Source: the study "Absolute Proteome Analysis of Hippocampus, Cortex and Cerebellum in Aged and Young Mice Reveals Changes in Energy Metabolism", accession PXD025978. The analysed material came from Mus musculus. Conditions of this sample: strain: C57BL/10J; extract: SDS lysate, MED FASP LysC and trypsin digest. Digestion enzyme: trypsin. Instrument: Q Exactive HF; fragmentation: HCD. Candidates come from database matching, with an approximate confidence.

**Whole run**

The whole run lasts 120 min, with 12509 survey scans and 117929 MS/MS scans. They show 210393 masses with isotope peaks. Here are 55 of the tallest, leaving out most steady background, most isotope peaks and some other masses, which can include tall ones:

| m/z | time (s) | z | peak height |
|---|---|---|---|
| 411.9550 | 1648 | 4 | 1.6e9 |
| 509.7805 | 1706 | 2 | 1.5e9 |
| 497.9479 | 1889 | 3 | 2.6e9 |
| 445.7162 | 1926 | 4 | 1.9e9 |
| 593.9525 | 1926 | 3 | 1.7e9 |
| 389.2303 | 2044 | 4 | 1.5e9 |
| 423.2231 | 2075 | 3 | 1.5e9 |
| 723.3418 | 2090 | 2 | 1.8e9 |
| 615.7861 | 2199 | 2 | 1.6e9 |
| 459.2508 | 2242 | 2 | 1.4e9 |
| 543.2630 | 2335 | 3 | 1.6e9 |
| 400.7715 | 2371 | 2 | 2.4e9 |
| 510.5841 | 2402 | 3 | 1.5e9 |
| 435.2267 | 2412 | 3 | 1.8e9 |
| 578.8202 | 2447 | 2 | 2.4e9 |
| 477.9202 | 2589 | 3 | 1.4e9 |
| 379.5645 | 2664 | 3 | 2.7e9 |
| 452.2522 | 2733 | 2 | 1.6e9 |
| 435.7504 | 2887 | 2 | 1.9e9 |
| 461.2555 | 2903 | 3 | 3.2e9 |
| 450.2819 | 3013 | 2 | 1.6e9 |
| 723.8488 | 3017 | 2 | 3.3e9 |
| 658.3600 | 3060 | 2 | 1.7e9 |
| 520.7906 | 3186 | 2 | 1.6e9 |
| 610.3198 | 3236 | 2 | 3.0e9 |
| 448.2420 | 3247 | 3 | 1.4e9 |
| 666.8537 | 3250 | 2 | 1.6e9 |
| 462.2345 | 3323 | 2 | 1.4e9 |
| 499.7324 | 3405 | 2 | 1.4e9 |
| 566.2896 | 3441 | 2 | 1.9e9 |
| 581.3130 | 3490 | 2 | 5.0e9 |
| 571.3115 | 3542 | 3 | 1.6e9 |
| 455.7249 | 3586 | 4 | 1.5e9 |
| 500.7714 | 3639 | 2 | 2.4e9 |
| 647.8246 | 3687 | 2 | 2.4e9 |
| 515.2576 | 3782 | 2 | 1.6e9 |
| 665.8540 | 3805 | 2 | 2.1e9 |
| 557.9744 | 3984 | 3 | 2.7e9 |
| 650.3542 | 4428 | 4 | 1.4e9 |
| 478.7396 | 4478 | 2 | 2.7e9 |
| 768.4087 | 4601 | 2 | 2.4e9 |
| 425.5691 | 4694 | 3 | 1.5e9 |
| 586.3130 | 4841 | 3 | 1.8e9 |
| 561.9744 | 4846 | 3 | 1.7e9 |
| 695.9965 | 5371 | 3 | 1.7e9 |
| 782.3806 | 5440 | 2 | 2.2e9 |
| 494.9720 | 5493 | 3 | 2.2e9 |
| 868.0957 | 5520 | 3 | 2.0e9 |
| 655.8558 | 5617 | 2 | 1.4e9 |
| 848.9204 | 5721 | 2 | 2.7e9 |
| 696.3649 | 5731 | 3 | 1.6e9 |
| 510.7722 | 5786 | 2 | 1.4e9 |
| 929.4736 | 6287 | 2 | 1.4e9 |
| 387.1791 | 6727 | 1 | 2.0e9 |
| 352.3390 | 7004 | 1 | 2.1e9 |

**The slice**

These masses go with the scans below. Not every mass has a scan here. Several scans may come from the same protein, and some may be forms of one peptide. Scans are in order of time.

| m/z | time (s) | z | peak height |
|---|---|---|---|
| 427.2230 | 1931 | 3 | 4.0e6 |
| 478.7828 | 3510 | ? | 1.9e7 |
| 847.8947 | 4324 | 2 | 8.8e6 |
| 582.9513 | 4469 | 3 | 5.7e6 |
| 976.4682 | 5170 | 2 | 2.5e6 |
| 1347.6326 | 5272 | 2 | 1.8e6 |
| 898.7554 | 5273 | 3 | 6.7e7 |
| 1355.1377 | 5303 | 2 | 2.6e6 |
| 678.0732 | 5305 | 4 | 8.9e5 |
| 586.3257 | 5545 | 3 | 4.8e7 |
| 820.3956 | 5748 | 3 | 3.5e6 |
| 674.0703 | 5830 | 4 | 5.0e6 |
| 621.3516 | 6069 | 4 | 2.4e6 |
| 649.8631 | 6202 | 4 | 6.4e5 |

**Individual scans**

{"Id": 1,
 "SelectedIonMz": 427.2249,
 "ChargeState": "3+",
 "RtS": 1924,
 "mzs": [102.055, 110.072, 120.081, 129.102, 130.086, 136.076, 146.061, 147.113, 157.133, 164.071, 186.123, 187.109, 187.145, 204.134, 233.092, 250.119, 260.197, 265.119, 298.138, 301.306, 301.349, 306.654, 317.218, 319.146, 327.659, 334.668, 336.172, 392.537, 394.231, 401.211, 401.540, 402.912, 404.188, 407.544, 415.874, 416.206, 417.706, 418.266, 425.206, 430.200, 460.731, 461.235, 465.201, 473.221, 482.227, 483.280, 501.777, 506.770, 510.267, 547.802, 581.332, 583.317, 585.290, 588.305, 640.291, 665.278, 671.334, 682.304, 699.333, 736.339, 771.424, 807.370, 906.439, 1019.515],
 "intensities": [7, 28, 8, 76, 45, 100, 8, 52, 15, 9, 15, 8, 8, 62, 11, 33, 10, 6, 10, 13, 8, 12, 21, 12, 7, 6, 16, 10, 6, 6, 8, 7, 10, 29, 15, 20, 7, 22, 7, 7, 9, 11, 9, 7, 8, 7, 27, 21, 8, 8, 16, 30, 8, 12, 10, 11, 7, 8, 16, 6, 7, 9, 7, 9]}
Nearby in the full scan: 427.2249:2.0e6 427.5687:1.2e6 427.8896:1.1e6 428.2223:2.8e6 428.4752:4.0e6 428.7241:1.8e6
Top hit: NYARGHYTIGK (very high, 99%)
Fragment matches:
147.113,y1
204.134,y2
317.218,y3
418.266,y4
581.332,y5
501.777,y9(2+)
583.317,y10(2+)
699.333,b6
482.227,b8(2+)
129.102,y1-18
130.086,y1-17
186.123,y2-18
187.109,y2-17
682.304,b6-17
473.221,b8-18(2+)
250.119,a2
671.334,a6
265.119,int(YT)
110.072,H immonium
136.076,Y immonium

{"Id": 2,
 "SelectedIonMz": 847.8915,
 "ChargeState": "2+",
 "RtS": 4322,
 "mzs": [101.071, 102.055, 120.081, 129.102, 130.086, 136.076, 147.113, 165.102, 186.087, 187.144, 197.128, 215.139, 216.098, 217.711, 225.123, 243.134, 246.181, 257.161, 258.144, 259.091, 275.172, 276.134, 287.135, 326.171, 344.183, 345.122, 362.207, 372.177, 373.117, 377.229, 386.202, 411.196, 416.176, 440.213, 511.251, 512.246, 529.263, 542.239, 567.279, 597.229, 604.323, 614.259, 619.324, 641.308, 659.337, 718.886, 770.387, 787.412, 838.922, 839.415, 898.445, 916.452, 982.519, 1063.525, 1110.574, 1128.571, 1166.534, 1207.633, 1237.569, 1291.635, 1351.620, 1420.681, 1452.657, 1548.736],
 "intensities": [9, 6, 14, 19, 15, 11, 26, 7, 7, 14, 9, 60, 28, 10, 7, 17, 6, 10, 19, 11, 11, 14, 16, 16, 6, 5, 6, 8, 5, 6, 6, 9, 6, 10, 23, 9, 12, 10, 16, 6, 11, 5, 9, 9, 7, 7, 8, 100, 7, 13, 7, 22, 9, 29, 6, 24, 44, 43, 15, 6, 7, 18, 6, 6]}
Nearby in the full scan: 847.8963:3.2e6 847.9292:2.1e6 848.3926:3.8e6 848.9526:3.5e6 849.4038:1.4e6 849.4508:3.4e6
Top hit: EITNACFEPANQMVK (high, 90%)
Fragment matches:
147.113,y1
246.181,y2
619.324,y5
787.412,y7
916.452,y8
1063.525,y9
1166.534,y10
1237.569,y11
1351.620,y12
1452.657,y13
243.134,b2
344.183,b3
529.263,b5
129.102,y1-18
130.086,y1-17
770.387,y7-17
898.445,y8-18
225.123,b2-18
326.171,b3-18
440.213,b4-18
511.251,b5-18
614.259,b6-18
102.055,a1
215.139,a2
186.087,int(NA)
216.098,int(TN)
287.135,int(TNA)
411.196,int(PANQ)
542.239,int(PANQM)
641.308,int(PANQMV)
101.071,Q immonium
120.081,F immonium

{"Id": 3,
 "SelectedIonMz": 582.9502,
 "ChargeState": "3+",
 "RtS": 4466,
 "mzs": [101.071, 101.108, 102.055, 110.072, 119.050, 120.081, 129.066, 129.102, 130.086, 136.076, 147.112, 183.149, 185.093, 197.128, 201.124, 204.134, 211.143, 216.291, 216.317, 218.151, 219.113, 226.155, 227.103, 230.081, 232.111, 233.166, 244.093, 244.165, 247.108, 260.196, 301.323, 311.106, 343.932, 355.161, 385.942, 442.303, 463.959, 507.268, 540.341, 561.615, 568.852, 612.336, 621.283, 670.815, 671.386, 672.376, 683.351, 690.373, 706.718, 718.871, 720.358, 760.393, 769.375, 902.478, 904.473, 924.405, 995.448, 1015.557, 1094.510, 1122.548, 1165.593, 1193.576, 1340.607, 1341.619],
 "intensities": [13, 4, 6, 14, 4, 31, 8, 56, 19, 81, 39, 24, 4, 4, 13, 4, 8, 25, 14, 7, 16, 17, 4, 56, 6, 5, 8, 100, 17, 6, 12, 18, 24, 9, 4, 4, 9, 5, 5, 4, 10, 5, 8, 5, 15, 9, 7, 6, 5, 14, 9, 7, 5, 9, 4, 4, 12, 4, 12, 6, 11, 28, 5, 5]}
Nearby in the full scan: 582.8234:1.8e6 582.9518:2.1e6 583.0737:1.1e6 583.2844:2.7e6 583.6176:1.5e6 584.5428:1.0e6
Top hit: YM(ox)ACCLLYRGDVVPK (high, 90%)
Fragment matches:
147.112,y1
244.165,y2
442.303,y4
683.351,y12(2+)
718.871,y13(2+)
311.106,b2
129.102,y1-18
130.086,y1-17
226.155,y2-18
247.108,b2-64
1340.607,b12-64
561.615,parent-64(3+)
101.108,K immonium
136.076,Y immonium
1341.619,b12-64 iso1

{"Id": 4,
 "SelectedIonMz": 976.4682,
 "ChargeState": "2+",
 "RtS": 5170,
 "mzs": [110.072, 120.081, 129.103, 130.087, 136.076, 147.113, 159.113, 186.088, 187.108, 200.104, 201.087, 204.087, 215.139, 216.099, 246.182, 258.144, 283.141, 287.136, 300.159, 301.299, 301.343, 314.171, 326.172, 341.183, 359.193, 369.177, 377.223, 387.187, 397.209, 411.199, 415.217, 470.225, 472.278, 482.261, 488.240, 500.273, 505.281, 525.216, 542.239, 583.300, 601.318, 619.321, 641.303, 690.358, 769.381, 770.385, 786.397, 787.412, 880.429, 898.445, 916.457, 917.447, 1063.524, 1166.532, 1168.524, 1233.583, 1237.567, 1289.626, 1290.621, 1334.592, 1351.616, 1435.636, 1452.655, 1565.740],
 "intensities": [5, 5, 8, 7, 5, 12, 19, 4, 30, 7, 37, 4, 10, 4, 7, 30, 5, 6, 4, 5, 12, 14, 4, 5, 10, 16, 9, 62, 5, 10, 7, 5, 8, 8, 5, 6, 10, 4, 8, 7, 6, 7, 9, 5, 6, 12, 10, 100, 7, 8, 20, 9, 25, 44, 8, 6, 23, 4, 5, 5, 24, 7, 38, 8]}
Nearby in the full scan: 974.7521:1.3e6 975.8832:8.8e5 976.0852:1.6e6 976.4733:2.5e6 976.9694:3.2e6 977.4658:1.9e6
Relative to scan 2, this peptide measures about 257.15 Da heavier. Recurring here: that scan's y5, y7, y8, y9, y10, y11, y12 and y13.
Top hit: SVAEITNACFEPANQMVK (very high, 99%)
Fragment matches:
147.113,y1
246.182,y2
377.223,y3
505.281,y4
619.321,y5
690.358,y6
787.412,y7
916.457,y8
1063.524,y9
1166.532,y10
1237.567,y11
1351.616,y12
1452.655,y13
1565.740,y14
187.108,b2
258.144,b3
387.187,b4
500.273,b5
601.318,b6
786.397,b8
129.103,y1-18
130.087,y1-17
770.385,y7-17
898.445,y8-18
1334.592,y12-17
1435.636,y13-17
369.177,b4-18
482.261,b5-18
583.300,b6-18
769.381,b8-17
159.113,a2
359.193,a4
472.278,a5
186.088,int(NA)
201.087,int(AE)
215.139,int(IT)
216.099,int(TN)
283.141,int(PAN)
287.136,int(TNA)
314.171,int(AEI)
411.199,int(PANQ)
415.217,int(AEIT)
542.239,int(PANQM)
641.303,int(PANQMV)
120.081,F immonium

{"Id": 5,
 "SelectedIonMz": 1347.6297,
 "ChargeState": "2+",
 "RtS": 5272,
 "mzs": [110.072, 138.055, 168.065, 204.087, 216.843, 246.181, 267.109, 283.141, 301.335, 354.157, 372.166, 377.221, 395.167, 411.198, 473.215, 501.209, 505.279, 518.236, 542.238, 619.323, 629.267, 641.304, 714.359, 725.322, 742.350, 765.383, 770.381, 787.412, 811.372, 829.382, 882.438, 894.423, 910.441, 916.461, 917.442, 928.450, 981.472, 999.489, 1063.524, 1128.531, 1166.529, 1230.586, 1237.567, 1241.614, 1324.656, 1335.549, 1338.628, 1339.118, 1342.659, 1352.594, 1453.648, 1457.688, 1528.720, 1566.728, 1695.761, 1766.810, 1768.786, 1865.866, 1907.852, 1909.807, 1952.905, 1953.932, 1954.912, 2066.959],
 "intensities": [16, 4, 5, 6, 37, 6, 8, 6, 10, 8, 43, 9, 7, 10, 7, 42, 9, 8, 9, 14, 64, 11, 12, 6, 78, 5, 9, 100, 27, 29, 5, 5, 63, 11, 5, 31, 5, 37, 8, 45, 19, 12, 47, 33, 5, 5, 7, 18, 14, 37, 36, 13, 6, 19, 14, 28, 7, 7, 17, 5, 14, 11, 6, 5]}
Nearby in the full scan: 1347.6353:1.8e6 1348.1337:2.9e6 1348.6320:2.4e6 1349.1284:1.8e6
Relative to scan 4, this peptide measures about 742.32 Da heavier. The peaks in common include scan 4's y3, y4, y5, y7, y8, y9, y10 and y11. Shifted by that mass: scan 4's b8 to 1528.720 (b14 here).
Top hit: AYHEQLSVAEITN(deam)ACFEPANQMVK (very high, 99%)
Fragment matches:
246.181,y2
377.221,y3
505.279,y4
619.323,y5
787.412,y7
916.461,y8
1063.524,y9
1166.529,y10
1237.567,y11
1352.594,y12
1453.648,y13
1566.728,y14
1695.761,y15
1766.810,y16
1865.866,y17
1952.905,y18
1230.586,y22(2+)
372.166,b3
501.209,b4
629.267,b5
742.350,b6
829.382,b7
928.450,b8
999.489,b9
1128.531,b10
1241.614,b11
1342.659,b12
1457.688,b13
1528.720,b14
1907.852,b17
770.381,y7-17
354.157,b3-18
725.322,b6-17
811.372,b7-18
910.441,b8-18
981.472,b9-18
1324.656,b12-18
473.215,a4
714.359,a6
1338.628,parent-18(2+)
1339.118,parent-17(2+)
267.109,int(HE)
283.141,int(PAN)
395.167,int(HEQ)
411.198,int(PANQ)
542.238,int(PANQM)
641.304,int(PANQMV)
110.072,H immonium

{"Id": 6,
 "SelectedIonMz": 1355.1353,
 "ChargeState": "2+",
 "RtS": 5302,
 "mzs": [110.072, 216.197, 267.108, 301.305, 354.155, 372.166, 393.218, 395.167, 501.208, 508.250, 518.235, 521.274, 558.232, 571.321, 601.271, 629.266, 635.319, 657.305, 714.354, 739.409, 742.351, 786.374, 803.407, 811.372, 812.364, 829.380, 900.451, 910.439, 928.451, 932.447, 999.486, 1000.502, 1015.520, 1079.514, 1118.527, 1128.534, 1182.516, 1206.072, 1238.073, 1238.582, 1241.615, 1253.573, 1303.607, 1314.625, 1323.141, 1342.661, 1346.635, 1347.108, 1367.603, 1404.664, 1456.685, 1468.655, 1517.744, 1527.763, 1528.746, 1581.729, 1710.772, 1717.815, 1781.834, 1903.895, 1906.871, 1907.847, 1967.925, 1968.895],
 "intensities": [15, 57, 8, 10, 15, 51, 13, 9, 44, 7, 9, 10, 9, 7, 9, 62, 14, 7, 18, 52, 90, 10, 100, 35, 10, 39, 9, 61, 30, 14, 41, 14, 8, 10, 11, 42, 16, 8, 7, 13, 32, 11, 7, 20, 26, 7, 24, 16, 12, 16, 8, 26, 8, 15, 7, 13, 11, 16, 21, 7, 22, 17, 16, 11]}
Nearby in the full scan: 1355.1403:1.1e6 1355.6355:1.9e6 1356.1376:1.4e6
Against scan 5, the neutral mass is about 15.01 Da heavier. Recurring here: that scan's b5, b6, b7, b8, b9, b10, b11 and b12. Shifted by that mass: scan 5's y12 to 1367.603, y13 to 1468.655, y14 to 1581.729, y15 to 1710.772, y16 to 1781.834.
Top hit: AYHEQLSVAEITNACFEPANQM(ox)VK (very high, 99%)
Fragment matches:
393.218,y3
521.274,y4
635.319,y5
803.407,y7
932.447,y8
1079.514,y9
1182.516,y10
1253.573,y11
1367.603,y12
1468.655,y13
1581.729,y14
1710.772,y15
1781.834,y16
1967.925,y18
1238.073,y22(2+)
372.166,b3
501.208,b4
629.266,b5
742.351,b6
829.380,b7
928.451,b8
999.486,b9
1128.534,b10
1241.615,b11
1342.661,b12
1456.685,b13
1527.763,b14
1906.871,b17
571.321,y5-64
739.409,y7-64
786.374,y7-17
1015.520,y9-64
1118.527,y10-64
1303.607,y12-64
1404.664,y13-64
1517.744,y14-64
1717.815,y16-64
354.155,b3-18
811.372,b7-18
812.364,b7-17
910.439,b8-18
601.271,a5
714.354,a6
900.451,a8
1323.141,parent-64(2+)
1346.635,parent-17(2+)
267.108,int(HE)
395.167,int(HEQ)
508.250,int(HEQL)
558.232,int(YHEQ)
657.305,int(PANQM(ox)V)
110.072,H immonium
1238.582,y22(2+) iso1

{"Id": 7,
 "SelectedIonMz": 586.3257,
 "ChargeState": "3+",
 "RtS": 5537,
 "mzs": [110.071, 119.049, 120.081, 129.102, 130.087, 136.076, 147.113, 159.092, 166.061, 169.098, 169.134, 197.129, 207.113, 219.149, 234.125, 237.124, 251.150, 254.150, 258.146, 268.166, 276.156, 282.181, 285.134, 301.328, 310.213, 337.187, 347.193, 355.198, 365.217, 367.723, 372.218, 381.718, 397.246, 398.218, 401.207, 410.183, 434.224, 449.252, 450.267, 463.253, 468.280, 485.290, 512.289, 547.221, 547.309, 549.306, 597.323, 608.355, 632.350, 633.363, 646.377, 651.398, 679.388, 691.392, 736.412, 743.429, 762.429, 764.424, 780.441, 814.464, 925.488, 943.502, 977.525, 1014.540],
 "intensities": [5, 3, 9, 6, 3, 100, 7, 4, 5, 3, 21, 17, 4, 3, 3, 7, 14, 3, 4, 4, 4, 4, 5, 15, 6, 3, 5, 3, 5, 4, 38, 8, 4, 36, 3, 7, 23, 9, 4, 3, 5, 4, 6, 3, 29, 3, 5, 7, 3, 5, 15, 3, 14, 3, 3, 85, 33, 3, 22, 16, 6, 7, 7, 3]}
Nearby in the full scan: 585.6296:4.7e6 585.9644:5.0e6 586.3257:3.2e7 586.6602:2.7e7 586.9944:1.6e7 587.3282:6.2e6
Top hit: IHFPLATYAPVISAEK (very high, 99%)
Fragment matches:
147.113,y1
276.156,y2
347.193,y3
434.224,y4
547.309,y5
646.377,y6
743.429,y7
372.218,y7(2+)
814.464,y8
977.525,y9
251.150,b2
398.218,b3
608.355,b5
679.388,b6
780.441,b7
943.502,b8
1014.540,b9
129.102,y1-18
130.087,y1-17
258.146,y2-18
762.429,b7-18
381.718,b7-18(2+)
925.488,b8-18
463.253,b8-18(2+)
651.398,a6
169.098,int(AP)
169.134,int(PV-28)
197.129,int(PV)
268.166,int(APV)
282.181,int(PLA)
285.134,int(HF)
310.213,int(PVI)
397.246,int(PVIS)
468.280,int(PVISA)
597.323,int(PVISAE)
110.071,H immonium
120.081,F immonium
136.076,Y immonium

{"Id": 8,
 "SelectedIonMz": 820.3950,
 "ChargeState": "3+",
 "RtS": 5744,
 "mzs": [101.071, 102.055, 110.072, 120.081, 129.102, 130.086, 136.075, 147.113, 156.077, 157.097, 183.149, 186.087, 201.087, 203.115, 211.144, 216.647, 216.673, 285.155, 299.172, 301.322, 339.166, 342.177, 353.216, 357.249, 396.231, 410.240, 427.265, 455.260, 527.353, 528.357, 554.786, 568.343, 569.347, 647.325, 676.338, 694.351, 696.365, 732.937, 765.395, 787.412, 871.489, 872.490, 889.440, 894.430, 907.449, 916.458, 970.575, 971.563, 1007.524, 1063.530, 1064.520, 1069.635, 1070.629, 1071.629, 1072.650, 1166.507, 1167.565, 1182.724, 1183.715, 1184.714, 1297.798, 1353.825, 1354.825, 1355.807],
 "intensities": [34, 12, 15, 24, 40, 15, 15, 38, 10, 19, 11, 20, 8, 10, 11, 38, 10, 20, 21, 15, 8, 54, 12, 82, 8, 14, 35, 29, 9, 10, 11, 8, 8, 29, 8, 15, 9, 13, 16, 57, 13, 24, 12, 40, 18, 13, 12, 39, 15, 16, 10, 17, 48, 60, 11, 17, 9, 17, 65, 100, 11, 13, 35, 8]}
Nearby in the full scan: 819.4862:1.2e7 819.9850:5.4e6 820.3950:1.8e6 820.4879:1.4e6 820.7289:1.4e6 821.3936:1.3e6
Against scan 4, this peptide measures about 507.24 Da heavier. The peaks in common include that scan's y1, y7, y8 and y9. Shifted by that mass: scan 4's b2 to 694.351 (b6 here), b3 to 765.395 (b7 here), b4 to 894.430 (b8 here), b5 to 1007.524 (b9 here).
Top hit: HEQLSVAEITNACFEPANQMVK (high, 90%)
Fragment matches:
147.113,y1
787.412,y7
916.458,y8
1063.530,y9
694.351,b6
765.395,b7
894.430,b8
1007.524,b9
554.786,b10(2+)
647.325,b12(2+)
129.102,y1-18
130.086,y1-17
676.338,b6-18
339.166,b6-17(2+)
101.071,Q immonium
102.055,E immonium
110.072,H immonium
120.081,F immonium

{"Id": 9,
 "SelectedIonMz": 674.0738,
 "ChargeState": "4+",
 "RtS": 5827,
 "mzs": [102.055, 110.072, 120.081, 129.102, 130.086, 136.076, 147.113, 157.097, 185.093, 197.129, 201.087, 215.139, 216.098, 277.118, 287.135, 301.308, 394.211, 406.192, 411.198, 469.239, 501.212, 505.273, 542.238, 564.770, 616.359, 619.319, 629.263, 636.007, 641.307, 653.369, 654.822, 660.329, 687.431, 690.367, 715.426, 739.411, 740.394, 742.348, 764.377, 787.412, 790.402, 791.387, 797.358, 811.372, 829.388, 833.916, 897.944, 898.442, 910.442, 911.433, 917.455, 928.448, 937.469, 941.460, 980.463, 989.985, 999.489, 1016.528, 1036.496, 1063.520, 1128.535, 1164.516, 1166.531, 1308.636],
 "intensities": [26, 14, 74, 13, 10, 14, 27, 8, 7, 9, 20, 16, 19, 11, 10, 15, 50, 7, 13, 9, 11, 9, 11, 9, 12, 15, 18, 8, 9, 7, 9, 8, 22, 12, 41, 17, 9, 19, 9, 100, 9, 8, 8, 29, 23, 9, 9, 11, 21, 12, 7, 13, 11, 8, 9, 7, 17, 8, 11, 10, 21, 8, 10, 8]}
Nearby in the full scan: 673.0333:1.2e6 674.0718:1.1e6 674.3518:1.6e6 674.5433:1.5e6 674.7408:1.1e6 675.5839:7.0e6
Compared with scan 5, the neutral mass is about 0.98 Da lighter. Shared peaks include that scan's b8, b9, b10, y4, y5, y7, y9 and y10.
Top hit: AYHEQLSVAEITNACFEPANQMVK (very high, 99%)
Fragment matches:
147.113,y1
505.273,y4
619.319,y5
690.367,y6
787.412,y7
394.211,y7(2+)
1063.520,y9
1166.531,y10
501.212,b4
629.263,b5
742.348,b6
829.388,b7
928.448,b8
999.489,b9
1128.535,b10
564.770,b10(2+)
764.377,b14(2+)
129.102,y1-18
130.086,y1-17
898.442,y8-18
811.372,b7-18
406.192,b7-18(2+)
910.442,b8-18
911.433,b8-17
197.129,int(IT-18)
201.087,int(AE)
215.139,int(IT)
216.098,int(TN)
277.118,int(FE)
287.135,int(TNA)
411.198,int(PANQ)
542.238,int(PANQM)
641.307,int(PANQMV)
102.055,E immonium
110.072,H immonium
120.081,F immonium
136.076,Y immonium

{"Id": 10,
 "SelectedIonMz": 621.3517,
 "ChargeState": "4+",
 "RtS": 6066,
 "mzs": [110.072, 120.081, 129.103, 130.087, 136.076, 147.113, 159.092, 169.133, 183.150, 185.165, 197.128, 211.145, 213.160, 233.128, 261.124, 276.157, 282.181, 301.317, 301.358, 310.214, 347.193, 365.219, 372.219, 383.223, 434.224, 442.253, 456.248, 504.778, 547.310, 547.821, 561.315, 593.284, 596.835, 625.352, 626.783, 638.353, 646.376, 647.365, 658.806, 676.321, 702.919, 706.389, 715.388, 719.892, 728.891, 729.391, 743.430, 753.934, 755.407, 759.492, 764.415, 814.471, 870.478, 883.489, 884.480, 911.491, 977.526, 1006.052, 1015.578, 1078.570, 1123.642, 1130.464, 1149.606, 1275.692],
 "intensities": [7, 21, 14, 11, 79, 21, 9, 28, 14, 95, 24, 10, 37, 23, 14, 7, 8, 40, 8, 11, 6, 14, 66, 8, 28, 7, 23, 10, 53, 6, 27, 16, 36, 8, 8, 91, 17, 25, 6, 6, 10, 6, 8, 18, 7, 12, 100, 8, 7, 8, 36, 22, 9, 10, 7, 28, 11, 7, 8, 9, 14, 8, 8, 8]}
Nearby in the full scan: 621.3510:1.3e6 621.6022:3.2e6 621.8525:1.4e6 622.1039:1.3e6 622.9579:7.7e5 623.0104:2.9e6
Compared with scan 7, this peptide measures about 725.42 Da heavier. Shared peaks include that scan's y3, y4, y5, y6, y7, y7(2+), y8 and y9. Shifted by that mass: that scan's b3 to 1123.642 (b9 here).
Top hit: LVPYPRIHFPLATYAPVISAEK (very high, 99%)
Fragment matches:
147.113,y1
276.157,y2
347.193,y3
434.224,y4
547.310,y5
646.376,y6
743.430,y7
372.219,y7(2+)
814.471,y8
977.526,y9
1078.570,y10
1149.606,y11
638.353,y17(3+)
213.160,b2
310.214,b3
1123.642,b9
702.919,b12(2+)
870.478,b15(2+)
129.103,y1-18
130.087,y1-17
185.165,a2
169.133,int(VP-28)
183.150,int(PL-28)
197.128,int(VP)
211.145,int(PL)
233.128,int(PY-28)
261.124,int(PY)
282.181,int(PLA)
764.415,int(PYPRIH)
110.072,H immonium
120.081,F immonium
136.076,Y immonium

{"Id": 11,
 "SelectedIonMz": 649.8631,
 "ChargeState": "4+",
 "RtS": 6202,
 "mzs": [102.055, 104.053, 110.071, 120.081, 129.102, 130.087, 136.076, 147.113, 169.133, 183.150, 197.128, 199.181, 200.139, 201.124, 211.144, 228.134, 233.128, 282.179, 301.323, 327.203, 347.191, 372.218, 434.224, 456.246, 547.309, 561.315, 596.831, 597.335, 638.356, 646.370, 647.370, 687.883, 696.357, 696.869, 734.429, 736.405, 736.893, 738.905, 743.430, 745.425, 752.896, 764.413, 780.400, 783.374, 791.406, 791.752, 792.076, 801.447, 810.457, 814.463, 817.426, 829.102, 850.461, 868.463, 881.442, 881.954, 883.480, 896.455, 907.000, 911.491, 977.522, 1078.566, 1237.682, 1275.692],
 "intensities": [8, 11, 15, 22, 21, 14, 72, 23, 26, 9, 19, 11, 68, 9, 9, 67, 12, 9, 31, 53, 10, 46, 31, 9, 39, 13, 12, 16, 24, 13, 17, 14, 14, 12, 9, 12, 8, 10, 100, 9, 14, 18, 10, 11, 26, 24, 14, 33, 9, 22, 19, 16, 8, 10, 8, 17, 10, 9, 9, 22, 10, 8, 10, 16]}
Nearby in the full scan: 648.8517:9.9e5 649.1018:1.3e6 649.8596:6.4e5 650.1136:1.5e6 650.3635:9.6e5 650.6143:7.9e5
Compared with scan 10, this peptide measures about 114.05 Da heavier. Recurring here: that scan's y5, y6, y7, y7(2+), y8, y9, y10 and y17(3+). Shifted by that mass: scan 10's b2 to 327.203 (b3 here), b9 to 1237.682 (b10 here).
Top hit: NLVPYPRIHFPLATYAPVISAEK (very high, 99%)
Fragment matches:
147.113,y1
347.191,y3
434.224,y4
547.309,y5
646.370,y6
743.430,y7
372.218,y7(2+)
814.463,y8
977.522,y9
1078.566,y10
638.356,y17(3+)
228.134,b2
327.203,b3
1237.682,b10
810.457,b14(2+)
129.102,y1-18
130.087,y1-17
801.447,b14-18(2+)
883.480,b15-17(2+)
200.139,a2
169.133,int(VP-28)
183.150,int(PL-28)
197.128,int(VP)
201.124,int(IS)
211.144,int(PL)
282.179,int(PLA)
764.413,int(PYPRIH)
102.055,E immonium
110.071,H immonium
120.081,F immonium
136.076,Y immonium

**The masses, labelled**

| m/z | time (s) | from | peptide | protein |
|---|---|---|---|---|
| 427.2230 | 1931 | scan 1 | NYARGHYTIGK | Tuba1a (or a close relative) |
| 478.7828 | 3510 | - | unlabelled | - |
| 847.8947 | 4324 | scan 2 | EITNACFEPANQMVK | Tuba1a (or a close relative) |
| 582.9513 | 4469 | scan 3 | YM(ox)ACCLLYRGDVVPK | Tuba1a (or a close relative) |
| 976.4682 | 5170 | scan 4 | SVAEITNACFEPANQMVK | Tuba1a (or a close relative) |
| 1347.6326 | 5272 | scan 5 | AYHEQLSVAEITN(deam)ACFEPANQMVK | Tuba1a (or a close relative) |
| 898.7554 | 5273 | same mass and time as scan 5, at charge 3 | AYHEQLSVAEITN(deam)ACFEPANQMVK | Tuba1a (or a close relative) |
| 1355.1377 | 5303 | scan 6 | AYHEQLSVAEITNACFEPANQM(ox)VK | Tuba1a (or a close relative) |
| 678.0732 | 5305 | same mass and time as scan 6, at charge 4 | AYHEQLSVAEITNACFEPANQM(ox)VK | Tuba1a (or a close relative) |
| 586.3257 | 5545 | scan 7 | IHFPLATYAPVISAEK | Tuba1a (or a close relative) |
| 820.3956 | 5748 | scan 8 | HEQLSVAEITNACFEPANQMVK | Tuba1a (or a close relative) |
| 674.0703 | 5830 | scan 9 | AYHEQLSVAEITNACFEPANQMVK | Tuba1a (or a close relative) |
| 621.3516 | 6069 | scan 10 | LVPYPRIHFPLATYAPVISAEK | Tuba1a (or a close relative) |
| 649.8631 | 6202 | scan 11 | NLVPYPRIHFPLATYAPVISAEK | Tuba1a (or a close relative) |

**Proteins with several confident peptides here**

- Scans 1, 2, 3, 4, 5, 6, 7, 8, 9, 10 and 11: 9 peptides of Tubulin alpha-1A chain (Tuba1a, P68369). These scans cover residues 102-112, 258-304 and 312-326 of its 451 residues. Each could also come from a close relative.